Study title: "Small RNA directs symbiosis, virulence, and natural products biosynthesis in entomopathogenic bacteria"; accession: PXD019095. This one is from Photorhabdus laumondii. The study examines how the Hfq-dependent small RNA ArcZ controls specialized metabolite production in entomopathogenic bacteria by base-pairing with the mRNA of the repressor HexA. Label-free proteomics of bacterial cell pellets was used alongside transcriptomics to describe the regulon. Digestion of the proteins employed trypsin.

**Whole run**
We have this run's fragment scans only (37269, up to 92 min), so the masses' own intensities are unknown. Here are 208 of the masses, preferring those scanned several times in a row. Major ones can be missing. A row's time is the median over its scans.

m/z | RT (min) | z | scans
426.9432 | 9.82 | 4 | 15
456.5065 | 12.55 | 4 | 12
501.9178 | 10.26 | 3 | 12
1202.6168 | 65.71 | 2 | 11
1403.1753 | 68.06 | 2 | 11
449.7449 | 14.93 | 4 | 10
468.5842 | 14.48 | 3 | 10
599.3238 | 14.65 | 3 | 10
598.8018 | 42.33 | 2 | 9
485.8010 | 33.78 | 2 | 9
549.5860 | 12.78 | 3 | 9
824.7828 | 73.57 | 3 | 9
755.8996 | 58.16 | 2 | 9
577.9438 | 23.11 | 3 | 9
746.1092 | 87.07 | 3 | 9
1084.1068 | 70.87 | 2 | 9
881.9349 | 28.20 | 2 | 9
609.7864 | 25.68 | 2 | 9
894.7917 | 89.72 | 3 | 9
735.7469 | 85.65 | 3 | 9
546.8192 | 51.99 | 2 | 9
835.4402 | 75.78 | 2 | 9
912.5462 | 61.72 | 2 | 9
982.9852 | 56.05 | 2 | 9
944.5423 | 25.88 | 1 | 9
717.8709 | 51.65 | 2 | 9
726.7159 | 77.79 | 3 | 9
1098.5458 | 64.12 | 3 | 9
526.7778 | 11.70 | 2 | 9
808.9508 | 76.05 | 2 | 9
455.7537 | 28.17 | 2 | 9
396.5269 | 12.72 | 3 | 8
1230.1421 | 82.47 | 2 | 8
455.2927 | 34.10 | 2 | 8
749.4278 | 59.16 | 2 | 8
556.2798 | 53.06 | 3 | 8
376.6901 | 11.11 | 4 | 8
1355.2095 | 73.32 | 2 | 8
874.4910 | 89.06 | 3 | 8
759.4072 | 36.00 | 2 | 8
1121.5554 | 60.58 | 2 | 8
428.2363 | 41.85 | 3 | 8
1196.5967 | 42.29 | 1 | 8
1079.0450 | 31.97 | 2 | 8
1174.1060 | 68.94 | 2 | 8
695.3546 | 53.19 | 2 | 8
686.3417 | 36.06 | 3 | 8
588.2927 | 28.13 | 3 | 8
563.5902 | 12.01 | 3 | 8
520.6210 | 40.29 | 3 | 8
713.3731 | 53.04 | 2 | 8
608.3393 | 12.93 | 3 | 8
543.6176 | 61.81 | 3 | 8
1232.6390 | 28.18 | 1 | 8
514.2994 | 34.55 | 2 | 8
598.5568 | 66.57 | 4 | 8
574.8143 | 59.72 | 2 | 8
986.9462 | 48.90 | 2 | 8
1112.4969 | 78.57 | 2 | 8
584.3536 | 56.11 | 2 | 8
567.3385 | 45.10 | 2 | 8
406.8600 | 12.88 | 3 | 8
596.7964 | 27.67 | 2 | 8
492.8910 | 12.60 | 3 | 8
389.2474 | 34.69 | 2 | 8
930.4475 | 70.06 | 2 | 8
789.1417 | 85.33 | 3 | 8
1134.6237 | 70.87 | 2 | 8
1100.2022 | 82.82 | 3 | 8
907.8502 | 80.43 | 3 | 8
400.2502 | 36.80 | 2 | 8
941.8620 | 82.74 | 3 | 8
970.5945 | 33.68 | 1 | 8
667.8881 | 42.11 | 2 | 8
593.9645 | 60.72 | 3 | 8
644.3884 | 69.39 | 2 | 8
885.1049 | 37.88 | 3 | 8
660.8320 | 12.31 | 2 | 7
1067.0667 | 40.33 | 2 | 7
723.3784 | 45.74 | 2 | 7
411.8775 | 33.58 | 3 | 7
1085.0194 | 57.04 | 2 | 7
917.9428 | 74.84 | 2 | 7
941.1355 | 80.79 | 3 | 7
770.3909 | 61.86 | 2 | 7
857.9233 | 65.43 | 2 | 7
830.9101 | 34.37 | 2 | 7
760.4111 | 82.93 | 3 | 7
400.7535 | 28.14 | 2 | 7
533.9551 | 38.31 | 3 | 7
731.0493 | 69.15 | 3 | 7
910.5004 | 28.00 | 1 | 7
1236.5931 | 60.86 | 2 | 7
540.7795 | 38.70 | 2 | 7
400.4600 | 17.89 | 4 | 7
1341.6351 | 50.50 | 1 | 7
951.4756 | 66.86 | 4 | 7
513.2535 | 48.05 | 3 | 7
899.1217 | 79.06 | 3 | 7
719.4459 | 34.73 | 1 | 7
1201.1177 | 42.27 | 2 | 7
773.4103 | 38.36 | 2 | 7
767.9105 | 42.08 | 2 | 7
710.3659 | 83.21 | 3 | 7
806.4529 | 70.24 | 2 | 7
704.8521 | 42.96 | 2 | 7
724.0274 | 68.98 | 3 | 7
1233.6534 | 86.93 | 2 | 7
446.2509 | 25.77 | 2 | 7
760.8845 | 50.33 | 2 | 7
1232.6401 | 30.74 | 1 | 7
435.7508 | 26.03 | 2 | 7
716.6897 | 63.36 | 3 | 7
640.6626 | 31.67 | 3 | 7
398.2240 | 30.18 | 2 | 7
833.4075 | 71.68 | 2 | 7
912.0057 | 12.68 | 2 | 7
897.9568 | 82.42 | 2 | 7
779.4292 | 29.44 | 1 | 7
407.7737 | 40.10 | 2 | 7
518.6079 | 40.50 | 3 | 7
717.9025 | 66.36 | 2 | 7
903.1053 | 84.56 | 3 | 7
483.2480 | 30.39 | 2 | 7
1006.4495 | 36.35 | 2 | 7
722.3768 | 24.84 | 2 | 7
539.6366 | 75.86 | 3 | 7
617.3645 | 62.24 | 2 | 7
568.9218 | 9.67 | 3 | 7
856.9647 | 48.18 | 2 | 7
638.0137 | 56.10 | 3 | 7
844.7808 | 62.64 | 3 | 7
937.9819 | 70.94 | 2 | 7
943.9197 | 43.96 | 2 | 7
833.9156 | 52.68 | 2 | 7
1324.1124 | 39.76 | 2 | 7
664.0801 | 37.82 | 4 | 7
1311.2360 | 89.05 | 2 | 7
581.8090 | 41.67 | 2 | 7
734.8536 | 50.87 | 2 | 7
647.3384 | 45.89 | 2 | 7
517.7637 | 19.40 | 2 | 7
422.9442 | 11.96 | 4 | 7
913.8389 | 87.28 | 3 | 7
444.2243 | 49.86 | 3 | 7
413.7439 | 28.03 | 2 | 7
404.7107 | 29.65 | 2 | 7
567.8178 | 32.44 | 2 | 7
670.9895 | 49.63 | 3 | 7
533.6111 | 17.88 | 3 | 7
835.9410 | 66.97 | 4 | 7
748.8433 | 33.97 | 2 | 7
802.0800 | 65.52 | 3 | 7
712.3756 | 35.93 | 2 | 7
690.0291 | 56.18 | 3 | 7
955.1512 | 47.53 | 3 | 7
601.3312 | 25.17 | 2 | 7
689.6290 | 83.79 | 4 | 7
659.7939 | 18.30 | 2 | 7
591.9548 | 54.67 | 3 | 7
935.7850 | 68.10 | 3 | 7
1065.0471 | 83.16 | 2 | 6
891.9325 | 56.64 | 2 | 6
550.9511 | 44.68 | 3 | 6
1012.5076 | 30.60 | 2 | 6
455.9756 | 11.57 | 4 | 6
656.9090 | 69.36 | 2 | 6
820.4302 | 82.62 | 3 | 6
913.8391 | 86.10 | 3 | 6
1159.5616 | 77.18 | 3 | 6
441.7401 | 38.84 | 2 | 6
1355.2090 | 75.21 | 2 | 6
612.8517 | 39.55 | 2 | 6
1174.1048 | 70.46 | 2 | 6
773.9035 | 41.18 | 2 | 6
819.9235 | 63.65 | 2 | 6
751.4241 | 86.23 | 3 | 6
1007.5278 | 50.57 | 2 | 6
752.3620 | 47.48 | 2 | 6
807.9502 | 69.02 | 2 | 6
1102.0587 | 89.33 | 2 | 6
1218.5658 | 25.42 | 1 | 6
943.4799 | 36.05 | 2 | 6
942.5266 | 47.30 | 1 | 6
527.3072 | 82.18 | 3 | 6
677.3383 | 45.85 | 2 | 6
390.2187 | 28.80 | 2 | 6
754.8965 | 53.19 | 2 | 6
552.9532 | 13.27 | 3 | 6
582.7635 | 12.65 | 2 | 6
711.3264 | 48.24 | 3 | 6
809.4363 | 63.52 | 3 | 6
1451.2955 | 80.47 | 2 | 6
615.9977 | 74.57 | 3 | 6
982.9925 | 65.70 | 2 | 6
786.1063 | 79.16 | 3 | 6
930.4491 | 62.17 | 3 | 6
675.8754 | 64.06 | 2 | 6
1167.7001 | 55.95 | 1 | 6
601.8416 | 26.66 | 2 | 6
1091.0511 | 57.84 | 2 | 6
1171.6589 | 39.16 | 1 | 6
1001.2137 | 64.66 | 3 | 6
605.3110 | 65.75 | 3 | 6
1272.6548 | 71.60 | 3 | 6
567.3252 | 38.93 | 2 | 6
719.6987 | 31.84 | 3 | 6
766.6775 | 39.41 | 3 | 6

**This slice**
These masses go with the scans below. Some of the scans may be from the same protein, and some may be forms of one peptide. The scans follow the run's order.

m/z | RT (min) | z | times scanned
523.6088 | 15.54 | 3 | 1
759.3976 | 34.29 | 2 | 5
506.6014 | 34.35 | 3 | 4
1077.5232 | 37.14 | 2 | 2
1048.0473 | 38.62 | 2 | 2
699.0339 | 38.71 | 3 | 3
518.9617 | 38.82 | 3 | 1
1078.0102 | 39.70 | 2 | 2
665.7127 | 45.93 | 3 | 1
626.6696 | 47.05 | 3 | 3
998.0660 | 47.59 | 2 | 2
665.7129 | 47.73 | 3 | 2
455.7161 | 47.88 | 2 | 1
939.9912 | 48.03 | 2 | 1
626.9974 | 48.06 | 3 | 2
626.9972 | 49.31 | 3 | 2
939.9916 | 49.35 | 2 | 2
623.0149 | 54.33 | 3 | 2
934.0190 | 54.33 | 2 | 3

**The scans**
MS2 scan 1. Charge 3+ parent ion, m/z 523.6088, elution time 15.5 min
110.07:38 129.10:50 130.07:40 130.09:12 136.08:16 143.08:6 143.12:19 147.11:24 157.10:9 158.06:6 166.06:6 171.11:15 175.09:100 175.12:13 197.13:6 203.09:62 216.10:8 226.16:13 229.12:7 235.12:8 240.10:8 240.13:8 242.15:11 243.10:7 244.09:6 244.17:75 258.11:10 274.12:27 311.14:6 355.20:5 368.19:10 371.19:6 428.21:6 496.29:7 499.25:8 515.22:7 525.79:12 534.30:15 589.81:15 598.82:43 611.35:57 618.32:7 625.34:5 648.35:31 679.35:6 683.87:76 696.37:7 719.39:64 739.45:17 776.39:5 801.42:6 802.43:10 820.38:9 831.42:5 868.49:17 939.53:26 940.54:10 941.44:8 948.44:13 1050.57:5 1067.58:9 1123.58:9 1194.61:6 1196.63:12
Proposed sequence: MAAVEQAEKPAAQPK, 99%
Fragment ions:
147.11,y1
244.17,y2
611.35,y6
739.45,y7
868.49,y8
939.53,y9
1067.58,y10
534.30,y10++
1196.63,y11
598.82,y11++
648.35,y12++
683.87,y13++
719.39,y14++
203.09,b2
274.12,b3
129.10,y1-H2O
130.09,y1-NH3
226.16,y2-H2O
355.20,y3-NH3
1050.57,y10-NH3
525.79,y10-NH3++
589.81,y11-H2O++
941.44,b9-NH3
175.09,a2
143.08,int. AA
143.12,int. AV-CO
171.11,int. AV
229.12,int. VE
240.10,int. EQ-H2O
240.13,int. PAA
242.15,int. AAV
258.11,int. EQ
368.19,int. PAAQ
371.19,int. AAVE
428.21,int. AVEQ
940.54,y9 13C

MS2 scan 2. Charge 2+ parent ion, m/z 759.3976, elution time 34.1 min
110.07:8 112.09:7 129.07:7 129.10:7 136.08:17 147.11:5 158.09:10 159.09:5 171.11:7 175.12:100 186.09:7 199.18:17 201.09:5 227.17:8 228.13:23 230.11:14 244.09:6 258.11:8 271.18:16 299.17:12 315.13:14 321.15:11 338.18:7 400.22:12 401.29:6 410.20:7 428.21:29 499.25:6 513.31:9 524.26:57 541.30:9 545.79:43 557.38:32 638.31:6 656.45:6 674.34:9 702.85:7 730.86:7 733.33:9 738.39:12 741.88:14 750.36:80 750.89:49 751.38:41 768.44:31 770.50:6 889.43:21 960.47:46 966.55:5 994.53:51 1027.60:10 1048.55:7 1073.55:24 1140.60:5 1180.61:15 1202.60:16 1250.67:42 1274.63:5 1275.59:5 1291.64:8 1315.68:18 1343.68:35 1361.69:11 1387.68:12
Proposed sequence: LGGAEIARPEWYR, 99%
Fragment ions:
175.12,y1
338.18,y2
524.26,y3
750.36,y5
545.79,y8++
674.34,y11++
171.11,b2
228.13,b3
299.17,b4
428.21,b5
541.30,b6
768.44,b8
994.53,b10
1180.61,b11
1343.68,b12
158.09,y1-NH3
321.15,y2-NH3
733.33,y5-NH3
889.43,y6-NH3
960.47,y7-NH3
1073.55,y8-NH3
1202.60,y9-NH3
1387.68,y12-NH3
410.20,b5-H2O
271.18,a4
400.22,a5
513.31,a6
966.55,a10
1315.68,a12
750.89,precursor-NH3++
129.07,int. GA
186.09,int. GGA
201.09,int. AE
258.11,int. GAE
315.13,int. GGAE
112.09,Imm-R-NH3
136.08,Imm-Y
159.09,Imm-W
751.38,precursor-NH3++ 13C

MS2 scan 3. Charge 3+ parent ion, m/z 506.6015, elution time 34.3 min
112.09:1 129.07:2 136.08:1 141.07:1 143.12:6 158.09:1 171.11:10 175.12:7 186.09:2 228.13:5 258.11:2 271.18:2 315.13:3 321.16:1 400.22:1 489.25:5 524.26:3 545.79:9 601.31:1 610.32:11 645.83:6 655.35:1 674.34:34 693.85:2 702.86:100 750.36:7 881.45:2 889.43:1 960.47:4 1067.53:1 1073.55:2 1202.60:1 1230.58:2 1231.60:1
Same neutral mass as scan 2, in a different charge state and at about the same time. Recurring here: that scan's b2, b3, y1, y3, y5, y8++ and y11++.
Proposed sequence: LGGAEIARPEWYR, 99%
Fragment ions:
175.12,y1
524.26,y3
750.36,y5
489.25,y7++
545.79,y8++
610.32,y9++
645.83,y10++
674.34,y11++
702.86,y12++
171.11,b2
228.13,b3
158.09,y1-NH3
321.16,y2-NH3
889.43,y6-NH3
960.47,y7-NH3
1073.55,y8-NH3
1202.60,y9-NH3
601.31,y9-H2O++
693.85,y12-H2O++
143.12,a2
129.07,int. GA
186.09,int. GGA
258.11,int. GAE
315.13,int. GGAE
112.09,Imm-R-NH3
136.08,Imm-Y

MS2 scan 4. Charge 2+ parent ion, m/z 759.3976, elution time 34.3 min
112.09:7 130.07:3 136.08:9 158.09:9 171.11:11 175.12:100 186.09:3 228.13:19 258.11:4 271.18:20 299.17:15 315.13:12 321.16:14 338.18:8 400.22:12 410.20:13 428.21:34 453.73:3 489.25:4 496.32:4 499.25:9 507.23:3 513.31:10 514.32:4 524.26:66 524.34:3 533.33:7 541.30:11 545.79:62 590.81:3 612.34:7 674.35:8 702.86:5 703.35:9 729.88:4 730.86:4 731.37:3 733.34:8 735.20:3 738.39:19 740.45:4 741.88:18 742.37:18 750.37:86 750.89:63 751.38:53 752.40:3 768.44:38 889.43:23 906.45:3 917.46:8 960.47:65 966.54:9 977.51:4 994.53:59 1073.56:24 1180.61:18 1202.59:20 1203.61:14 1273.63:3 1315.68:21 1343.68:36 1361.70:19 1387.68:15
Same precursor as scan 2 and at about the same time. The peaks in common include scan 2's b10, b11, b12, y1, y2, y3, y8++ and y11++.
Proposed sequence: LGGAEIARPEWYR, 99%
Fragment ions:
175.12,y1
338.18,y2
524.26,y3
906.45,y6
453.73,y6++
489.25,y7++
545.79,y8++
674.35,y11++
702.86,y12++
171.11,b2
228.13,b3
299.17,b4
428.21,b5
541.30,b6
612.34,b7
768.44,b8
994.53,b10
1180.61,b11
590.81,b11++
1343.68,b12
158.09,y1-NH3
321.16,y2-NH3
507.23,y3-NH3
733.34,y5-NH3
889.43,y6-NH3
960.47,y7-NH3
1073.56,y8-NH3
1202.59,y9-NH3
1273.63,y10-NH3
1387.68,y12-NH3
410.20,b5-H2O
271.18,a4
400.22,a5
513.31,a6
740.45,a8
966.54,a10
1315.68,a12
750.89,precursor-NH3++
186.09,int. GGA
258.11,int. GAE
315.13,int. GGAE
112.09,Imm-R-NH3
136.08,Imm-Y
514.32,a6 13C
751.38,precursor-NH3++ 13C
1203.61,y9-NH3 13C

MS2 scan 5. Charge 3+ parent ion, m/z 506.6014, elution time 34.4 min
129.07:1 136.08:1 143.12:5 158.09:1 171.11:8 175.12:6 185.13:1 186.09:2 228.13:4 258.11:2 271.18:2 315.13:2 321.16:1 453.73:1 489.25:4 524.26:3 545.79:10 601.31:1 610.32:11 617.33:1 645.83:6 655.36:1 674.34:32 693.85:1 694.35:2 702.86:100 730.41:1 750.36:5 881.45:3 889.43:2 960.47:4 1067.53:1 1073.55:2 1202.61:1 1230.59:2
The same precursor as scan 3 and at about the same time. Recurring here: scan 3's y3, y5, y7++, y8++, y9++, y10++, y11++ and y12++.
Proposed sequence: LGGAEIARPEWYR, 99%
Fragment ions:
175.12,y1
524.26,y3
750.36,y5
453.73,y6++
489.25,y7++
545.79,y8++
610.32,y9++
645.83,y10++
674.34,y11++
702.86,y12++
171.11,b2
228.13,b3
158.09,y1-NH3
321.16,y2-NH3
889.43,y6-NH3
960.47,y7-NH3
1073.55,y8-NH3
1202.61,y9-NH3
601.31,y9-H2O++
693.85,y12-H2O++
694.35,y12-NH3++
143.12,a2
129.07,int. GA
185.13,int. IA
186.09,int. GGA
258.11,int. GAE
315.13,int. GGAE
136.08,Imm-Y

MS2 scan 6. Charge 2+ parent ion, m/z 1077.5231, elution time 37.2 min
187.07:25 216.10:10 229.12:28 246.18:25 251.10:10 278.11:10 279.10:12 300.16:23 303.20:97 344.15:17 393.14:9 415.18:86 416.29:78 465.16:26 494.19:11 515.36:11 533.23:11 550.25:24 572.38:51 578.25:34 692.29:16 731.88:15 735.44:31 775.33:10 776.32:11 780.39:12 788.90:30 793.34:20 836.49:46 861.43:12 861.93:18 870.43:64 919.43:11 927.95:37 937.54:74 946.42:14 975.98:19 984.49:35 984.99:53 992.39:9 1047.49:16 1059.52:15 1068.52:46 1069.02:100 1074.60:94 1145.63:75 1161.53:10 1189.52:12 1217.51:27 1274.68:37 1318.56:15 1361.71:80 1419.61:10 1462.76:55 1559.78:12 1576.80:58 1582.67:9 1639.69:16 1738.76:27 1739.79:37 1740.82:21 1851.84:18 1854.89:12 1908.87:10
Proposed sequence: ADIDYNTSEAHTTYGVLGVK, 99%
Fragment ions:
246.18,y2
303.20,y3
416.29,y4
515.36,y5
572.38,y6
735.44,y7
836.49,y8
937.54,y9
1074.60,y10
1145.63,y11
1274.68,y12
1361.71,y13
1462.76,y14
731.88,y14++
1576.80,y15
788.90,y15++
870.43,y16++
1854.89,y17
927.95,y17++
984.49,y18++
187.07,b2
300.16,b3
415.18,b4
578.25,b5
692.29,b6
793.34,b7
1217.51,b11
1318.56,b12
1419.61,b13
1582.67,b14
1639.69,b15
1738.76,b16
1851.84,b17
1908.87,b18
1559.78,y15-NH3
780.39,y15-NH3++
861.43,y16-H2O++
861.93,y16-NH3++
919.43,y17-NH3++
975.98,y18-NH3++
775.33,b7-H2O
776.32,b7-NH3
992.39,b9-NH3
946.42,b18-NH3++
550.25,a5
1189.52,a11
1068.52,precursor-H2O++
1069.02,precursor-NH3++
216.10,int. NT
229.12,int. DI
251.10,int. DY-CO
278.11,int. YN
279.10,int. DY
344.15,int. DID
393.14,int. DYN
494.19,int. DYNT
984.99,y18++ 13C
1739.79,b16 13C
1740.82,b16 13C2

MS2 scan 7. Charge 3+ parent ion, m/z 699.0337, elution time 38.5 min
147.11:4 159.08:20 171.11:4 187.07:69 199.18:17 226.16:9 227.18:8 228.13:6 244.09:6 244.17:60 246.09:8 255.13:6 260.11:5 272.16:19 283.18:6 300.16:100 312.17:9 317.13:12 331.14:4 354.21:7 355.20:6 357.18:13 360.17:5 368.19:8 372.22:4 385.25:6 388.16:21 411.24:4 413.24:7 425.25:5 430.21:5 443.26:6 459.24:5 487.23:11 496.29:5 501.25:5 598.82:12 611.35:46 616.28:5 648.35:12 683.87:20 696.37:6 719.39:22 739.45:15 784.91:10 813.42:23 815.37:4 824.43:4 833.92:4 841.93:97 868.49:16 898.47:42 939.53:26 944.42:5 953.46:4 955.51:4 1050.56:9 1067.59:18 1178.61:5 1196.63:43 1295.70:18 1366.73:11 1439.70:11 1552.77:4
Compared with scan 1, this peptide measures about 526.27 Da heavier. Recurring here: scan 1's y8, y9, y10, y11, y11++, y12++, y13++ and y14++.
Proposed sequence: GEILGGMAAVEQAEKPAAQPK, 99%
Fragment ions:
147.11,y1
244.17,y2
372.22,y3
443.26,y4
611.35,y6
739.45,y7
868.49,y8
939.53,y9
1067.59,y10
1196.63,y11
598.82,y11++
1295.70,y12
648.35,y12++
1366.73,y13
683.87,y13++
719.39,y14++
784.91,y15++
813.42,y16++
841.93,y17++
898.47,y18++
187.07,b2
300.16,b3
413.24,b4
226.16,y2-H2O
354.21,y3-H2O
355.20,y3-NH3
425.25,y4-H2O
1050.56,y10-NH3
1178.61,y11-H2O
159.08,a2
272.16,a3
385.25,a4
171.11,int. LG
199.18,int. IL-CO
227.18,int. IL
228.13,int. LGG
246.09,int. GGM
260.11,int. GMA
317.13,int. GGMA
331.14,int. GMAA
357.18,int. VEQ
368.19,int. PAAQ

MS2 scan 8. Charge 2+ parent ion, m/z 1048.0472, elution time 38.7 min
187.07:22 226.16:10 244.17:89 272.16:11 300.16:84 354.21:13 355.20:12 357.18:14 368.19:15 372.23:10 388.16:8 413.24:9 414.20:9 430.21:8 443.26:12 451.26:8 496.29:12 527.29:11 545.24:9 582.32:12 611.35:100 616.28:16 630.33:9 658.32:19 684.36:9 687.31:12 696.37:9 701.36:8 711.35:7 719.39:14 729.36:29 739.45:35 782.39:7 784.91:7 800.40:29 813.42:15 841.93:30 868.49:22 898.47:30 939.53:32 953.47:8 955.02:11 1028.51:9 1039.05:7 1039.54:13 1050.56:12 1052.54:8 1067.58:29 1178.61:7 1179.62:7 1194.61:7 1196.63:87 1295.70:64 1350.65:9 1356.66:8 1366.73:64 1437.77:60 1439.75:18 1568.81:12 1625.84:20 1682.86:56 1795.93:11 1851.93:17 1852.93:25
The same neutral mass as scan 7, in a different charge state and at about the same time. Shared peaks include that scan's y11, y12, y13, y14++, y15++, y16++, y17++ and y18++.
Proposed sequence: GEILGGMAAVEQAEKPAAQPK, 99%
Fragment ions:
244.17,y2
372.23,y3
443.26,y4
611.35,y6
739.45,y7
868.49,y8
939.53,y9
1067.58,y10
1196.63,y11
1295.70,y12
1366.73,y13
1437.77,y14
719.39,y14++
1568.81,y15
784.91,y15++
1625.84,y16
813.42,y16++
1682.86,y17
841.93,y17++
1795.93,y18
898.47,y18++
955.02,y19++
187.07,b2
300.16,b3
413.24,b4
527.29,b6
658.32,b7
729.36,b8
800.40,b9
1028.51,b11
1356.66,b14
1851.93,b19
226.16,y2-H2O
354.21,y3-H2O
355.20,y3-NH3
1050.56,y10-NH3
1178.61,y11-H2O
711.35,b8-H2O
782.39,b9-H2O
272.16,a3
630.33,a7
701.36,a8
1039.05,precursor-H2O++
1039.54,precursor-NH3++
357.18,int. VEQ
368.19,int. PAAQ
1179.62,y11-H2O 13C
1852.93,b19 13C

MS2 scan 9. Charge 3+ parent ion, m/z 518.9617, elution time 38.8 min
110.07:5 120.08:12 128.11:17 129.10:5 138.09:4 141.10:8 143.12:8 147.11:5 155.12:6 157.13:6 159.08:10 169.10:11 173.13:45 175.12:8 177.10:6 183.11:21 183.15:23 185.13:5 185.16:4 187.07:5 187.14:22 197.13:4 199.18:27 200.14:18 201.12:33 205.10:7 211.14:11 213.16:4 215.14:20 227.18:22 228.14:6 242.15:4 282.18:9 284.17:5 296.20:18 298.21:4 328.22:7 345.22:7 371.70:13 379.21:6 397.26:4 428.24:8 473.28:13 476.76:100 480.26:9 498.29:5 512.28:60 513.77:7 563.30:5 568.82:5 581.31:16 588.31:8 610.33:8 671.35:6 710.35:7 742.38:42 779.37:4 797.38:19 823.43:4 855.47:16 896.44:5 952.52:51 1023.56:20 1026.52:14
Proposed sequence: none found

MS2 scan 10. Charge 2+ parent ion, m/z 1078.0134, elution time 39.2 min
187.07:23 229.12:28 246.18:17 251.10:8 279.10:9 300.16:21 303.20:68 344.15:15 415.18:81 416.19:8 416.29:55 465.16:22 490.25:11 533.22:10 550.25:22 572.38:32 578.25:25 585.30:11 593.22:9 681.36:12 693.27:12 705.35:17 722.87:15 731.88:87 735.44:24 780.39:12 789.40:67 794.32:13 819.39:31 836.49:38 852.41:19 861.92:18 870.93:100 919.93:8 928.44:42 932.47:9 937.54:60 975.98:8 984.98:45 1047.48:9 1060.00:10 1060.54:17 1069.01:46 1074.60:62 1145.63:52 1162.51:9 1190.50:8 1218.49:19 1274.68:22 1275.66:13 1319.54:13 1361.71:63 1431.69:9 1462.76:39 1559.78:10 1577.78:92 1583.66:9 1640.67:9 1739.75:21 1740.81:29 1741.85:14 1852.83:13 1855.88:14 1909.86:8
Relative to scan 6, this peptide measures about 0.98 Da heavier. The peaks in common include scan 6's y8, y9, y10, y11, y12, y13, y14 and y14++. Moved by the same mass: scan 6's b6 to 693.27, b7 to 794.32, b11 to 1218.49, b12 to 1319.54, b14 to 1583.66.
Proposed sequence: ADIDYN[+0.9840]TSEAHTTYGVLGVK, 99%
Fragment ions:
246.18,y2
303.20,y3
416.29,y4
572.38,y6
735.44,y7
836.49,y8
937.54,y9
1074.60,y10
1145.63,y11
1274.68,y12
1361.71,y13
681.36,y13++
1462.76,y14
731.88,y14++
1577.78,y15
789.40,y15++
870.93,y16++
1855.88,y17
928.44,y17++
984.98,y18++
187.07,b2
300.16,b3
415.18,b4
578.25,b5
693.27,b6
794.32,b7
1218.49,b11
1319.54,b12
1583.66,b14
1640.67,b15
1739.75,b16
1852.83,b17
1909.86,b18
722.87,y14-H2O++
1559.78,y15-H2O
780.39,y15-H2O++
861.92,y16-H2O++
919.93,y17-NH3++
975.98,y18-H2O++
550.25,a5
1190.50,a11
1069.01,precursor-H2O++
229.12,int. DI
251.10,int. DY-CO
279.10,int. DY
344.15,int. DID

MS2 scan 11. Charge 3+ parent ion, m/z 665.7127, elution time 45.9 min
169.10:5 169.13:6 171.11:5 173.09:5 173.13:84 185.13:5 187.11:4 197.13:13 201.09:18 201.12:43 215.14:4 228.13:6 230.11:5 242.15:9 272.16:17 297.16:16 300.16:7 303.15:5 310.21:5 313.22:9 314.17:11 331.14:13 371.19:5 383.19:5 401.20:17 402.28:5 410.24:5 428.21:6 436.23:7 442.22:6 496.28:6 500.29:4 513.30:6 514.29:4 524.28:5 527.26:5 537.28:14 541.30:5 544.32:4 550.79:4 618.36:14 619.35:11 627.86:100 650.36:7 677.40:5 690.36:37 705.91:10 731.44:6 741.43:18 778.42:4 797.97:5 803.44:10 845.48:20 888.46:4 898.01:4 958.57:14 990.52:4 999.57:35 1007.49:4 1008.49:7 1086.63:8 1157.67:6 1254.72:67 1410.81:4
Proposed sequence: TVAEIAGVPAQINISEVRK, 99%
Fragment ions:
402.28,y3
618.36,y5
731.44,y6
845.48,y7
958.57,y8
1086.63,y9
1157.67,y10
1254.72,y11
627.86,y11++
677.40,y12++
1410.81,y13
705.91,y13++
797.97,y15++
898.01,y17++
201.12,b2
272.16,b3
401.20,b4
514.29,b5
619.35,y11-NH3++
383.19,b4-H2O
496.28,b5-H2O
173.13,a2
169.10,int. PA
169.13,int. VP-CO
171.11,int. VA
173.09,int. AE-CO
185.13,int. IA
197.13,int. VP
201.09,int. AE
228.13,int. IN
242.15,int. QI
297.16,int. PAQ
300.16,int. VAE
314.17,int. AEI
371.19,int. EIAG
410.24,int. PAQI
524.28,int. PAQIN

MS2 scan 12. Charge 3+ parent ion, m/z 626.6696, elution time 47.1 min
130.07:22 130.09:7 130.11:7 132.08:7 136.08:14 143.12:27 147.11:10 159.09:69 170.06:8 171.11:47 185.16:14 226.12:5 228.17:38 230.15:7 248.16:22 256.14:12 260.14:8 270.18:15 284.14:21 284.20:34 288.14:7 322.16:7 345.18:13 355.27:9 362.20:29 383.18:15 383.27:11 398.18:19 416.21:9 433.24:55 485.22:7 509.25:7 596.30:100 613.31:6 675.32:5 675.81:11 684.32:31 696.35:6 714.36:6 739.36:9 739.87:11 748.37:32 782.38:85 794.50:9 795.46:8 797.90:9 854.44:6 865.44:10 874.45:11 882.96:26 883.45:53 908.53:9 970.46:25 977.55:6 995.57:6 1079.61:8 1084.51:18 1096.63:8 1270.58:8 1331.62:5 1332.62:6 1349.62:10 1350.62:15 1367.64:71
Proposed sequence: LGIVKPWNSTWYANTK, 99%
Fragment ions:
147.11,y1
248.16,y2
362.20,y3
433.24,y4
596.30,y5
782.38,y6
970.46,y8
1084.51,y9
1270.58,y10
1367.64,y11
684.32,y11++
748.37,y12++
797.90,y13++
854.44,y14++
882.96,y15++
171.11,b2
284.20,b3
383.27,b4
794.50,b7
908.53,b8
995.57,b9
1096.63,b10
130.09,y1-NH3
230.15,y2-H2O
345.18,y3-NH3
416.21,y4-NH3
383.18,y6-NH3++
1349.62,y11-H2O
1350.62,y11-NH3
675.32,y11-H2O++
675.81,y11-NH3++
739.36,y12-H2O++
739.87,y12-NH3++
874.45,y15-NH3++
977.55,b9-H2O
143.12,a2
355.27,a4
228.17,int. VK
256.14,int. PW-CO
260.14,int. TW-CO
270.18,int. GIV
284.14,int. PW
288.14,int. TW
398.18,int. PWN
485.22,int. PWNS
136.08,Imm-Y
159.09,Imm-W
883.45,y15++ 13C

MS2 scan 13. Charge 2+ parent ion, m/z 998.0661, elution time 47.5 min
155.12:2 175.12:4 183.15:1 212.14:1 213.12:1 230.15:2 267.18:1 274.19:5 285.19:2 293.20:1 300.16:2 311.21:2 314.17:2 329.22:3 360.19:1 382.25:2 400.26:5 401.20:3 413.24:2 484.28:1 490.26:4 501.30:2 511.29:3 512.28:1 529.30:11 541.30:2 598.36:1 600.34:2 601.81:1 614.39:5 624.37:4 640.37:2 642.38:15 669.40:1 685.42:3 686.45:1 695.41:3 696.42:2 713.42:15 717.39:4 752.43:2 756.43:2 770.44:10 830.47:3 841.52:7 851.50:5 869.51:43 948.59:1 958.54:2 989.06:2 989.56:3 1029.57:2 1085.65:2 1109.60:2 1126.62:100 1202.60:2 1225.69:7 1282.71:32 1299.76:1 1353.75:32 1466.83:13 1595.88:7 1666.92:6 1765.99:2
Proposed sequence: KTVAEIAGVPAQINISEVR, 99%
Fragment ions:
175.12,y1
274.19,y2
490.26,y4
717.39,y6
830.47,y7
958.54,y8
1029.57,y9
1126.62,y10
1225.69,y11
1282.71,y12
1353.75,y13
1466.83,y14
1595.88,y15
1666.92,y16
1765.99,y17
230.15,b2
329.22,b3
400.26,b4
529.30,b5
642.38,b6
713.42,b7
770.44,b8
869.51,b9
1109.60,y10-NH3
212.14,b2-H2O
213.12,b2-NH3
311.21,b3-H2O
382.25,b4-H2O
511.29,b5-H2O
624.37,b6-H2O
695.41,b7-H2O
752.43,b8-H2O
851.50,b9-H2O
501.30,a5
614.39,a6
685.42,a7
841.52,a9
989.06,precursor-H2O++
989.56,precursor-NH3++
300.16,int. VAE
314.17,int. AEI
401.20,int. TVAE
413.24,int. VAEI
512.28,b5-H2O 13C
696.42,b7-H2O 13C

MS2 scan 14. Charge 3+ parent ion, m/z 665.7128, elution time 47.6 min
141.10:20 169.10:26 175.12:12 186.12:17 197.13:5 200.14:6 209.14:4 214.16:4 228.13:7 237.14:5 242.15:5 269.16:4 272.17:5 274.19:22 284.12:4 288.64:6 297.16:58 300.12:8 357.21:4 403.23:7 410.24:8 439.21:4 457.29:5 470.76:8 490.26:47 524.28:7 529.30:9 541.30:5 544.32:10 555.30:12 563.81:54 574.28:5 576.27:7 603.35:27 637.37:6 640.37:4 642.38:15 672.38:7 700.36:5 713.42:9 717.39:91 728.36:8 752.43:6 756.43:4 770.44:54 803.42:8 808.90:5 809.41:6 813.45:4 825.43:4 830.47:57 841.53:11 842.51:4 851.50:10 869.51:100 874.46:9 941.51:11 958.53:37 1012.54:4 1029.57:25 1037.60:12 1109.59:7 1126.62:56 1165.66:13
The same neutral mass as scan 13, in a different charge state and at about the same time. Recurring here: scan 13's y1, y2, y4, y6, y7, y8, y9 and y10.
Proposed sequence: KTVAEIAGVPAQINISEVR, 99%
Fragment ions:
175.12,y1
274.19,y2
403.23,y3
490.26,y4
603.35,y5
717.39,y6
830.47,y7
958.53,y8
1029.57,y9
1126.62,y10
563.81,y10++
529.30,b5
642.38,b6
713.42,b7
357.21,b7++
770.44,b8
869.51,b9
1037.60,b11
1165.66,b12
700.36,y6-NH3
813.45,y7-NH3
941.51,y8-NH3
470.76,y8-H2O++
1012.54,y9-NH3
1109.59,y10-NH3
555.30,y10-NH3++
752.43,b8-H2O
851.50,b9-H2O
141.10,int. PA-CO
169.10,int. PA
197.13,int. VP
200.14,int. IN-CO
214.16,int. QI-CO
228.13,int. IN
242.15,int. QI
297.16,int. PAQ
410.24,int. PAQI
524.28,int. PAQIN
637.37,int. PAQINI

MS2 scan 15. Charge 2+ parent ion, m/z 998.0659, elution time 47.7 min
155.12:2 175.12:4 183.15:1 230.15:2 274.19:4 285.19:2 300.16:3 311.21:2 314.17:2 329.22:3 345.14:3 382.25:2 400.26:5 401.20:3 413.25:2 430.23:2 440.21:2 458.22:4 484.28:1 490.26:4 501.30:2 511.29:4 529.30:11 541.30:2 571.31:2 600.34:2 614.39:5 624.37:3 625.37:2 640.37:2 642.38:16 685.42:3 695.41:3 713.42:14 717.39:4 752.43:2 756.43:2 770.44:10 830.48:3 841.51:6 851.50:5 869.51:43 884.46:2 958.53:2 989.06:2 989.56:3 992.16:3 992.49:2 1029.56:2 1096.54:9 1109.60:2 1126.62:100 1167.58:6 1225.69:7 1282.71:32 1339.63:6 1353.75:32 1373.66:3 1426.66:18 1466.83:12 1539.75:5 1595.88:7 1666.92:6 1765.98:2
Same precursor as scan 13 and at about the same time. Recurring here: that scan's y10, y11, y12, y13, y14, y15, y16 and y17.
Proposed sequence: KTVAEIAGVPAQINISEVR, 99%
Fragment ions:
175.12,y1
274.19,y2
490.26,y4
717.39,y6
830.48,y7
958.53,y8
1029.56,y9
1126.62,y10
1225.69,y11
1282.71,y12
1353.75,y13
1466.83,y14
1595.88,y15
1666.92,y16
1765.98,y17
230.15,b2
329.22,b3
400.26,b4
529.30,b5
642.38,b6
713.42,b7
770.44,b8
869.51,b9
1109.60,y10-NH3
311.21,b3-H2O
382.25,b4-H2O
511.29,b5-H2O
624.37,b6-H2O
695.41,b7-H2O
752.43,b8-H2O
851.50,b9-H2O
501.30,a5
614.39,a6
685.42,a7
841.51,a9
989.06,precursor-H2O++
989.56,precursor-NH3++
300.16,int. VAE
314.17,int. AEI
401.20,int. TVAE
413.25,int. VAEI
625.37,b6-H2O 13C
Likely also present: ASADLISGDAPDYQYLAAR (2+), giving b4 345.14, b5 458.22, b6 571.31, y7 884.46, y9 1096.54, y10 1167.58, y12 1339.63, y13 1426.66, y14 1539.75

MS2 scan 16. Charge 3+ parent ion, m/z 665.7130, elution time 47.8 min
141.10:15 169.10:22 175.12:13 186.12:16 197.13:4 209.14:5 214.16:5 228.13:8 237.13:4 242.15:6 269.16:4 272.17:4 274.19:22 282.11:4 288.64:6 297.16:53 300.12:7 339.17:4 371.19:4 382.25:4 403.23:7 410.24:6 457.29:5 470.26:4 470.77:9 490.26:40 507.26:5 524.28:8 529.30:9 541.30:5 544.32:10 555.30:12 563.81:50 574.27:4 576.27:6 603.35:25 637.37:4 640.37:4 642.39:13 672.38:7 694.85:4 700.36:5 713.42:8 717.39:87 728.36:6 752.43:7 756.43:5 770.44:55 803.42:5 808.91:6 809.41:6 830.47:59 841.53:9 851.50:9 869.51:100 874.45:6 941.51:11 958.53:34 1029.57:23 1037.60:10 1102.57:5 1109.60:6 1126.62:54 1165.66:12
The same neutral mass as scan 15, at another charge and at about the same time. The peaks in common include scan 15's y1, y2, y4, y6, y7, y8, y9 and y10.
Proposed sequence: KTVAEIAGVPAQINISEVR, 99%
Fragment ions:
175.12,y1
274.19,y2
403.23,y3
490.26,y4
603.35,y5
717.39,y6
830.47,y7
958.53,y8
1029.57,y9
1126.62,y10
563.81,y10++
529.30,b5
642.39,b6
713.42,b7
770.44,b8
869.51,b9
1037.60,b11
1165.66,b12
700.36,y6-NH3
941.51,y8-NH3
470.77,y8-H2O++
1109.60,y10-NH3
555.30,y10-NH3++
382.25,b4-H2O
752.43,b8-H2O
851.50,b9-H2O
141.10,int. PA-CO
169.10,int. PA
197.13,int. VP
214.16,int. QI-CO
228.13,int. IN
242.15,int. QI
297.16,int. PAQ
371.19,int. EIAG
410.24,int. PAQI
524.28,int. PAQIN
637.37,int. PAQINI

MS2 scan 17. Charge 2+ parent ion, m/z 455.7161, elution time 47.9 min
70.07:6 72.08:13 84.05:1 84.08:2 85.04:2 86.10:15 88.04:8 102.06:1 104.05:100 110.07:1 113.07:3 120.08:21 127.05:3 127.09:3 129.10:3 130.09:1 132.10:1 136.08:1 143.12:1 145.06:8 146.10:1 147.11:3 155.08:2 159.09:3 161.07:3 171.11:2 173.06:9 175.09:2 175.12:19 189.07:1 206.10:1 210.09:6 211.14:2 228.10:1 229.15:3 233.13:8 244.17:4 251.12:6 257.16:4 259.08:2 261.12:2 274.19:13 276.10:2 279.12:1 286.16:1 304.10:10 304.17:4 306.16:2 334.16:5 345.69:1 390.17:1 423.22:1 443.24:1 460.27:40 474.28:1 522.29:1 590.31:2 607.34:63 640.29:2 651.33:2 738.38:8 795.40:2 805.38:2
Proposed sequence: DGMFWVR, 99%
Fragment ions:
175.12,y1
274.19,y2
460.27,y3
607.34,y4
304.17,y4++
738.38,y5
795.40,y6
173.06,b2
304.10,b3
257.16,y2-NH3
443.24,y3-NH3
590.31,y4-NH3
88.04,a1
145.06,a2
276.10,a3
161.07,int. GM-CO
189.07,int. GM
251.12,int. MF-CO
279.12,int. MF
286.16,int. WV
306.16,int. FW-CO
334.16,int. FW
72.08,Imm-V
104.05,Imm-M
120.08,Imm-F
159.09,Imm-W

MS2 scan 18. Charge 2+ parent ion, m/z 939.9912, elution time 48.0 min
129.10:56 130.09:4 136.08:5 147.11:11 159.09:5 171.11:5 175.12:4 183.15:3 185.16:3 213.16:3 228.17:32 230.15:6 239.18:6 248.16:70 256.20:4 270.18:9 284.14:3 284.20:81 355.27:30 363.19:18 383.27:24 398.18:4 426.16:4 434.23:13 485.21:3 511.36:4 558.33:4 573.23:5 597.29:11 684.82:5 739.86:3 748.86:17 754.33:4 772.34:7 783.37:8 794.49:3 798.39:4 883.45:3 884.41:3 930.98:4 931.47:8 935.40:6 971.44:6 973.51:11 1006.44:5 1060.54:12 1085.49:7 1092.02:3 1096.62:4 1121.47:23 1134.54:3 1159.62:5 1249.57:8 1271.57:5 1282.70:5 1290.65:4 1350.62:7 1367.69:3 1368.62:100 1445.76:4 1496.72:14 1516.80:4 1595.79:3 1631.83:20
Against scan 12, the neutral mass is about 0.98 Da heavier. The peaks in common include scan 12's b2, b3, b4, b7, b10, y1 and y2. Shifted by that mass: scan 12's y3 to 363.19, y4 to 434.23, y5 to 597.29, y6 to 783.37, y8 to 971.44.
Proposed sequence: LGIVKPWNSTWYAN[+0.9840]TK, 99%
Fragment ions:
147.11,y1
248.16,y2
363.19,y3
434.23,y4
597.29,y5
783.37,y6
884.41,y7
971.44,y8
1085.49,y9
1271.57,y10
1368.62,y11
684.82,y11++
1496.72,y12
748.86,y12++
1595.79,y13
798.39,y13++
883.45,y15++
171.11,b2
284.20,b3
383.27,b4
511.36,b5
794.49,b7
1096.62,b10
1282.70,b11
1445.76,b12
1516.80,b13
1631.83,b14
129.10,y1-H2O
130.09,y1-NH3
230.15,y2-H2O
1350.62,y11-H2O
739.86,y12-H2O++
256.20,a3
355.27,a4
930.98,precursor-H2O++
931.47,precursor-NH3++
185.16,int. IV-CO
213.16,int. IV
228.17,int. VK
270.18,int. GIV
284.14,int. PW
398.18,int. PWN
485.21,int. PWNS
772.34,int. PWNSTW
136.08,Imm-Y
159.09,Imm-W

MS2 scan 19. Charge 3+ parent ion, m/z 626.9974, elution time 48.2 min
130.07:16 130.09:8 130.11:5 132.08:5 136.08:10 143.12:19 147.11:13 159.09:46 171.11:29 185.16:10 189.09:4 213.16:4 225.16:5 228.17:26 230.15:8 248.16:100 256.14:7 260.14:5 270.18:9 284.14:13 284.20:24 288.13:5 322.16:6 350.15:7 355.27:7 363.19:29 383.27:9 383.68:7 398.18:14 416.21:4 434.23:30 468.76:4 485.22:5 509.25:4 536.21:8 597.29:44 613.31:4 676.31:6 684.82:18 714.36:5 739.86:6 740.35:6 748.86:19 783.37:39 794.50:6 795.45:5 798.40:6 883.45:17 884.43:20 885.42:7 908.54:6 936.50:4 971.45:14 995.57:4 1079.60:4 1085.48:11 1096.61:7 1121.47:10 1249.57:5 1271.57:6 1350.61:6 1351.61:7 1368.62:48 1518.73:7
Same neutral mass as scan 18, at another charge and at about the same time. Recurring here: that scan's y8, y9, y10, y11, y11++, y12++, y13++ and y15++.
Proposed sequence: LGIVKPWNSTWYAN[+0.9840]TK, 99%
Fragment ions:
147.11,y1
248.16,y2
363.19,y3
434.23,y4
597.29,y5
783.37,y6
971.45,y8
1085.48,y9
1271.57,y10
1368.62,y11
684.82,y11++
748.86,y12++
798.40,y13++
883.45,y15++
171.11,b2
284.20,b3
383.27,b4
794.50,b7
908.54,b8
995.57,b9
1096.61,b10
130.09,y1-NH3
230.15,y2-H2O
416.21,y4-H2O
383.68,y6-NH3++
1350.61,y11-H2O
676.31,y11-NH3++
739.86,y12-H2O++
740.35,y12-NH3++
1079.60,b10-NH3
143.12,a2
355.27,a4
185.16,int. IV-CO
189.09,int. ST
213.16,int. IV
228.17,int. VK
256.14,int. PW-CO
260.14,int. TW-CO
270.18,int. GIV
284.14,int. PW
288.13,int. TW
322.16,int. WY-CO
350.15,int. WY
398.18,int. PWN
485.22,int. PWNS
536.21,int. WYAN[+0.9840]
136.08,Imm-Y
159.09,Imm-W
1351.61,y11-H2O 13C

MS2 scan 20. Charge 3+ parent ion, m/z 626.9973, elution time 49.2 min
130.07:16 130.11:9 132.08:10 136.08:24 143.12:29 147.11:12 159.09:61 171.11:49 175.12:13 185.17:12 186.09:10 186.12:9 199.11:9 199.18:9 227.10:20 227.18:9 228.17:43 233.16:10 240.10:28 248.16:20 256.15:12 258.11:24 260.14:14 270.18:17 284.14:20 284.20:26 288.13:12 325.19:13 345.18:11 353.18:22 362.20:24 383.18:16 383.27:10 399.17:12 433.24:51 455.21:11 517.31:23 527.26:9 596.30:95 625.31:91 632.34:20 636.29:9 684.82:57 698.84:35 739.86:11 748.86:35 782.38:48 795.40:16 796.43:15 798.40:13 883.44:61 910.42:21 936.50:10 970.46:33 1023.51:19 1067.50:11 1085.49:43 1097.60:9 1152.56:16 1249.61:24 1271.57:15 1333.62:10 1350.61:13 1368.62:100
The same precursor as scan 19. A modification may sit on another residue here, which would move the fragments between the two sites. Recurring here: scan 19's y1, y2, y9, y10, y11, y11++, y12++ and y13++.
Proposed sequence: LGIVKPWN[+0.9840]STWYANTK, 99%
Fragment ions:
147.11,y1
248.16,y2
362.20,y3
433.24,y4
596.30,y5
782.38,y6
970.46,y8
1085.49,y9
1271.57,y10
636.29,y10++
1368.62,y11
684.82,y11++
748.86,y12++
798.40,y13++
171.11,b2
284.20,b3
383.27,b4
1097.60,b10
345.18,y3-NH3
383.18,y6-NH3++
1350.61,y11-H2O
739.86,y12-H2O++
143.12,a2
186.09,int. AN
228.17,int. VK
256.15,int. PW-CO
260.14,int. TW-CO
270.18,int. GIV
284.14,int. PW
288.13,int. TW
399.17,int. PWN[+0.9840]
527.26,int. KPWN[+0.9840]
136.08,Imm-Y
159.09,Imm-W

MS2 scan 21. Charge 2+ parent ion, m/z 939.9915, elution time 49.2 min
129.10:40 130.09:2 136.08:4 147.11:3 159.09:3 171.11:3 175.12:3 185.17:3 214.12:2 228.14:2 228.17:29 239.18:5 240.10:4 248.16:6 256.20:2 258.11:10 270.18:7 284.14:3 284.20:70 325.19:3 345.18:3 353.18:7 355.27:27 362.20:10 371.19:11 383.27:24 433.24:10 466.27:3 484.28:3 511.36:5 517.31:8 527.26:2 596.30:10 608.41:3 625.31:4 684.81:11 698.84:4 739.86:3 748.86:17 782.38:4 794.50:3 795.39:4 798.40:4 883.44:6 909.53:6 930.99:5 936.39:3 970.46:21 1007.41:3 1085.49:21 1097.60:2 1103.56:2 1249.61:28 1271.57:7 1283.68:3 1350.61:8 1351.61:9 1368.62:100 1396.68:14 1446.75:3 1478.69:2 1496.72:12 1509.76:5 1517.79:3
The same precursor as scan 18. A modification may sit on another residue here, which would move the fragments between the two sites. Recurring here: that scan's y2, y9, y10, y11, y11++, y12, y12++ and y13++.
Proposed sequence: LGIVKPWN[+0.9840]STWYANTK, 99%
Fragment ions:
147.11,y1
248.16,y2
362.20,y3
433.24,y4
596.30,y5
782.38,y6
883.44,y7
970.46,y8
1085.49,y9
1271.57,y10
1368.62,y11
684.81,y11++
1496.72,y12
748.86,y12++
798.40,y13++
171.11,b2
284.20,b3
383.27,b4
511.36,b5
608.41,b6
794.50,b7
909.53,b8
1097.60,b10
1283.68,b11
1446.75,b12
1517.79,b13
129.10,y1-H2O
130.09,y1-NH3
345.18,y3-NH3
1350.61,y11-H2O
1351.61,y11-NH3
739.86,y12-H2O++
256.20,a3
355.27,a4
930.99,precursor-H2O++
228.17,int. VK
270.18,int. GIV
284.14,int. PW
527.26,int. KPWN[+0.9840]
136.08,Imm-Y
159.09,Imm-W

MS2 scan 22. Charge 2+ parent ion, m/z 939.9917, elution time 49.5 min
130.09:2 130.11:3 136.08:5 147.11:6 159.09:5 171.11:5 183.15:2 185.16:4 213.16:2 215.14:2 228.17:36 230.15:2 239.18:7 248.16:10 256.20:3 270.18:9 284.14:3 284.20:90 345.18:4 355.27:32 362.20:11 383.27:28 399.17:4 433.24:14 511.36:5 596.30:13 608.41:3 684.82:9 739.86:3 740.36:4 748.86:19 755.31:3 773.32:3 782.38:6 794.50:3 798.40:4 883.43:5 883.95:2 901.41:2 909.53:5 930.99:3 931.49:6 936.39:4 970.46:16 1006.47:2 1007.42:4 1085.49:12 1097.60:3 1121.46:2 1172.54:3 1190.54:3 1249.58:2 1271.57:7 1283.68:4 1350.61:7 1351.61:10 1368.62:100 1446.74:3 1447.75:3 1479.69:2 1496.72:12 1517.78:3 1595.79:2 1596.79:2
The same precursor as scan 21 and at about the same time. The peaks in common include scan 21's y8, y9, y10, y11, y11++, y12, y12++ and y13++.
Proposed sequence: LGIVKPWN[+0.9840]STWYANTK, 99%
Fragment ions:
147.11,y1
248.16,y2
362.20,y3
433.24,y4
596.30,y5
782.38,y6
883.43,y7
970.46,y8
1085.49,y9
1271.57,y10
1368.62,y11
684.82,y11++
1496.72,y12
748.86,y12++
1595.79,y13
798.40,y13++
171.11,b2
284.20,b3
383.27,b4
511.36,b5
608.41,b6
794.50,b7
909.53,b8
1097.60,b10
1283.68,b11
1446.74,b12
1517.78,b13
130.09,y1-NH3
230.15,y2-H2O
345.18,y3-NH3
1350.61,y11-H2O
1351.61,y11-NH3
1479.69,y12-NH3
739.86,y12-H2O++
740.36,y12-NH3++
256.20,a3
355.27,a4
930.99,precursor-H2O++
185.16,int. IV-CO
213.16,int. IV
228.17,int. VK
270.18,int. GIV
284.14,int. PW
399.17,int. PWN[+0.9840]
773.32,int. PWN[+0.9840]STW
136.08,Imm-Y
159.09,Imm-W
931.49,precursor-H2O++ 13C
1447.75,b12 13C
1596.79,y13 13C

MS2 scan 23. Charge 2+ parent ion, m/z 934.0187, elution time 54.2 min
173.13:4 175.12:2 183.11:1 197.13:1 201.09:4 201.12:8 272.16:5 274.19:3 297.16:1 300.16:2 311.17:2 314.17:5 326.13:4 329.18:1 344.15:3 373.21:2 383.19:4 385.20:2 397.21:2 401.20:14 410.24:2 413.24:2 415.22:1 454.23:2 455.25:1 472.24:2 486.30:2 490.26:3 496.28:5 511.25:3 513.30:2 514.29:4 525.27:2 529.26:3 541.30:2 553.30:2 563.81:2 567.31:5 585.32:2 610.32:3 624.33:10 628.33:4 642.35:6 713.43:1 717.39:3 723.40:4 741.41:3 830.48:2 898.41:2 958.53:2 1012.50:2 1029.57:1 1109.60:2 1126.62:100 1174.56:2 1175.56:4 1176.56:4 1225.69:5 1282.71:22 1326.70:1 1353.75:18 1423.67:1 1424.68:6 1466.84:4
Compared with scan 11, this peptide measures about 128.09 Da lighter. Shared peaks include that scan's b2, b3, b4 and b5. Moved by the same mass: that scan's y3 to 274.19 (y2 here), y5 to 490.26 (y4 here), y7 to 717.39 (y6 here), y8 to 830.48 (y7 here), y9 to 958.53 (y8 here).
Proposed sequence: TVAEIAGVPAQINISEVR, 99%
Fragment ions:
175.12,y1
274.19,y2
490.26,y4
717.39,y6
830.48,y7
958.53,y8
1029.57,y9
1126.62,y10
563.81,y10++
1225.69,y11
1282.71,y12
1353.75,y13
1466.84,y14
201.12,b2
272.16,b3
401.20,b4
514.29,b5
585.32,b6
642.35,b7
741.41,b8
1109.60,y10-NH3
183.11,b2-H2O
383.19,b4-H2O
496.28,b5-H2O
567.31,b6-H2O
624.33,b7-H2O
723.40,b8-H2O
173.13,a2
373.21,a4
486.30,a5
197.13,int. VP
201.09,int. AE
297.16,int. PAQ
300.16,int. VAE
314.17,int. AEI
385.20,int. AEIA
410.24,int. PAQI
413.24,int. VAEI

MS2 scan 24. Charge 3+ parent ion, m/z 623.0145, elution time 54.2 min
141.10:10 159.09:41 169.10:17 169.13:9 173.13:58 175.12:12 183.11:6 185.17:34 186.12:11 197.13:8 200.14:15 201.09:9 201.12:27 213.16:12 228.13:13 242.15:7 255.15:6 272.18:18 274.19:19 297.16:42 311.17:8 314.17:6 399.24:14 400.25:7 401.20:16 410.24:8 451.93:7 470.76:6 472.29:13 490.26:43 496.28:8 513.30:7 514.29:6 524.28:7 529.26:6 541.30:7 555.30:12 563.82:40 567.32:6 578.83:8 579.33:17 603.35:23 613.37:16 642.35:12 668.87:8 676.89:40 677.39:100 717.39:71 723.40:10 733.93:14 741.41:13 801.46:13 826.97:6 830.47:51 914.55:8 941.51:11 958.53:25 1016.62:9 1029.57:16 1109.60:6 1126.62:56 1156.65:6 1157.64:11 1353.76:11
The same neutral mass as scan 23, in a different charge state and at about the same time. Recurring here: scan 23's y4, y6, y7, y8, y9, y10, y10++ and y13.
Proposed sequence: TVAEIAGVPAQINISEVR, 99%
Fragment ions:
175.12,y1
274.19,y2
490.26,y4
603.35,y5
717.39,y6
830.47,y7
958.53,y8
1029.57,y9
1126.62,y10
563.82,y10++
1353.76,y13
201.12,b2
401.20,b4
514.29,b5
642.35,b7
741.41,b8
941.51,y8-NH3
470.76,y8-H2O++
1109.60,y10-NH3
555.30,y10-NH3++
183.11,b2-H2O
496.28,b5-H2O
567.32,b6-H2O
723.40,b8-H2O
173.13,a2
141.10,int. PA-CO
169.10,int. PA
169.13,int. VP-CO
197.13,int. VP
200.14,int. IN-CO
201.09,int. AE
228.13,int. IN
242.15,int. QI
297.16,int. PAQ
314.17,int. AEI
410.24,int. PAQI
524.28,int. PAQIN
Likely also present: LVWLPVNQLSNKPSLR (3+), giving b2 213.16, b3 399.24, y4 472.29, y7 801.46, y8 914.55, y10 1156.65

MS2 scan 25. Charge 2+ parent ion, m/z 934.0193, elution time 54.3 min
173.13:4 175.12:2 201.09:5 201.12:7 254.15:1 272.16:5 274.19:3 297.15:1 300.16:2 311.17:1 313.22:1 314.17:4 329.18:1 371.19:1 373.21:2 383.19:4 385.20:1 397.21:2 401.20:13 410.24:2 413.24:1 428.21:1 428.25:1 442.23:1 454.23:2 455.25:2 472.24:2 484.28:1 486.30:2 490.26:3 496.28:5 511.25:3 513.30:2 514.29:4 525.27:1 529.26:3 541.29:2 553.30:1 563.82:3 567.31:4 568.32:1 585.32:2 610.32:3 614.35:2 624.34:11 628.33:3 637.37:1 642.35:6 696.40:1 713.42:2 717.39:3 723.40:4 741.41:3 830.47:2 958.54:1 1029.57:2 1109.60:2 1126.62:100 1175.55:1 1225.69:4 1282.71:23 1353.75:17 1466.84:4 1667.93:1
Same precursor as scan 23 and at about the same time. The peaks in common include that scan's y8, y9, y10, y10++, y11, y12, y13 and y14.
Proposed sequence: TVAEIAGVPAQINISEVR, 99%
Fragment ions:
175.12,y1
274.19,y2
490.26,y4
717.39,y6
830.47,y7
958.54,y8
1029.57,y9
1126.62,y10
563.82,y10++
1225.69,y11
1282.71,y12
1353.75,y13
1466.84,y14
201.12,b2
272.16,b3
401.20,b4
514.29,b5
585.32,b6
642.35,b7
741.41,b8
1109.60,y10-NH3
254.15,b3-H2O
383.19,b4-H2O
496.28,b5-H2O
567.31,b6-H2O
624.34,b7-H2O
723.40,b8-H2O
173.13,a2
373.21,a4
486.30,a5
614.35,a7
713.42,a8
201.09,int. AE
297.15,int. PAQ
300.16,int. VAE
314.17,int. AEI
371.19,int. EIAG
385.20,int. AEIA
410.24,int. PAQI
413.24,int. VAEI
428.25,int. INIS
637.37,int. PAQINI
568.32,b6-H2O 13C

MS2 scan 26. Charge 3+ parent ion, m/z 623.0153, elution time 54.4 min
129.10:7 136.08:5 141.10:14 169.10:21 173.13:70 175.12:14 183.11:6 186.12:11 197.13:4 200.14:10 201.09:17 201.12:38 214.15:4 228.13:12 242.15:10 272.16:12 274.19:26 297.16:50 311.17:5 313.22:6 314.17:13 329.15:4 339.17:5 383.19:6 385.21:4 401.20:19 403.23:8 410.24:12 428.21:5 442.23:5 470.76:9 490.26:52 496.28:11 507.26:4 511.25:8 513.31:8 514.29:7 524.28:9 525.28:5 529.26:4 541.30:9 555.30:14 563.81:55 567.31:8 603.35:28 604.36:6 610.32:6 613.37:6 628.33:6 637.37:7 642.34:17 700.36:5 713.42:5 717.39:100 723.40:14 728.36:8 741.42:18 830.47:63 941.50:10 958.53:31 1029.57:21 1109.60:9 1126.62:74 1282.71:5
The same neutral mass as scan 25, at another charge and at about the same time. Recurring here: scan 25's y4, y6, y7, y8, y9, y10, y10++ and y12.
Proposed sequence: TVAEIAGVPAQINISEVR, 99%
Fragment ions:
175.12,y1
274.19,y2
403.23,y3
490.26,y4
603.35,y5
717.39,y6
830.47,y7
958.53,y8
1029.57,y9
1126.62,y10
563.81,y10++
1282.71,y12
201.12,b2
272.16,b3
401.20,b4
514.29,b5
642.34,b7
741.42,b8
700.36,y6-NH3
941.50,y8-NH3
470.76,y8-H2O++
1109.60,y10-NH3
555.30,y10-NH3++
183.11,b2-H2O
383.19,b4-H2O
496.28,b5-H2O
567.31,b6-H2O
723.40,b8-H2O
173.13,a2
713.42,a8
141.10,int. PA-CO
169.10,int. PA
197.13,int. VP
200.14,int. IN-CO
201.09,int. AE
214.15,int. QI-CO
228.13,int. IN
242.15,int. QI
297.16,int. PAQ
314.17,int. AEI
385.21,int. AEIA
410.24,int. PAQI
524.28,int. PAQIN
637.37,int. PAQINI
525.28,int. PAQIN 13C
604.36,y5 13C

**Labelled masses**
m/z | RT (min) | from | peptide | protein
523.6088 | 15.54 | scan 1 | MAAVEQAEKPAAQPK | rpsC
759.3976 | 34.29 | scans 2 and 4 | LGGAEIARPEWYR | rpsC
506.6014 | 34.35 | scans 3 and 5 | LGGAEIARPEWYR | rpsC
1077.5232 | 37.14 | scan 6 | ADIDYNTSEAHTTYGVLGVK | rpsC
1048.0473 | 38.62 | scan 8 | GEILGGMAAVEQAEKPAAQPK | rpsC
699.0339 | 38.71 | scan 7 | GEILGGMAAVEQAEKPAAQPK | rpsC
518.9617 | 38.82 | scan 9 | unlabelled | -
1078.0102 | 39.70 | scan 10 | ADIDYN[+0.9840]TSEAHTTYGVLGVK | rpsC
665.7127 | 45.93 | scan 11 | TVAEIAGVPAQINISEVRK | rpsC
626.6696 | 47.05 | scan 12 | LGIVKPWNSTWYANTK | rpsC
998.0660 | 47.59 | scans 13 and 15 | KTVAEIAGVPAQINISEVR | rpsC
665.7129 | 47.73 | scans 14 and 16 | KTVAEIAGVPAQINISEVR | rpsC
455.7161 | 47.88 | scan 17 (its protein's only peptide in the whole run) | DGMFWVR | Uncharacterized protein (A0A6L9JQQ0) (rests on one peptide)
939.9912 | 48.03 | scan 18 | LGIVKPWNSTWYAN[+0.9840]TK | rpsC
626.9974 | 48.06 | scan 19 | LGIVKPWNSTWYAN[+0.9840]TK | rpsC
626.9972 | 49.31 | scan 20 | LGIVKPWN[+0.9840]STWYANTK | rpsC
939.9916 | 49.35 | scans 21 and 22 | LGIVKPWN[+0.9840]STWYANTK | rpsC
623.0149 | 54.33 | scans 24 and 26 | TVAEIAGVPAQINISEVR | rpsC
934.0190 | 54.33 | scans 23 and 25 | TVAEIAGVPAQINISEVR | rpsC

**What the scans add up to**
- Scans 1, 2, 3, 4, 5, 6, 7, 8, 10, 11, 12, 13, 14, 15, 16, 18, 19, 20, 21, 22, 23, 24, 25 and 26: 8 peptides of Small ribosomal subunit protein uS3 (rpsC, Q7MYF7). These scans cover residues 12-27, 89-108, 157-169, 180-199 and 205-225 of its 233 residues.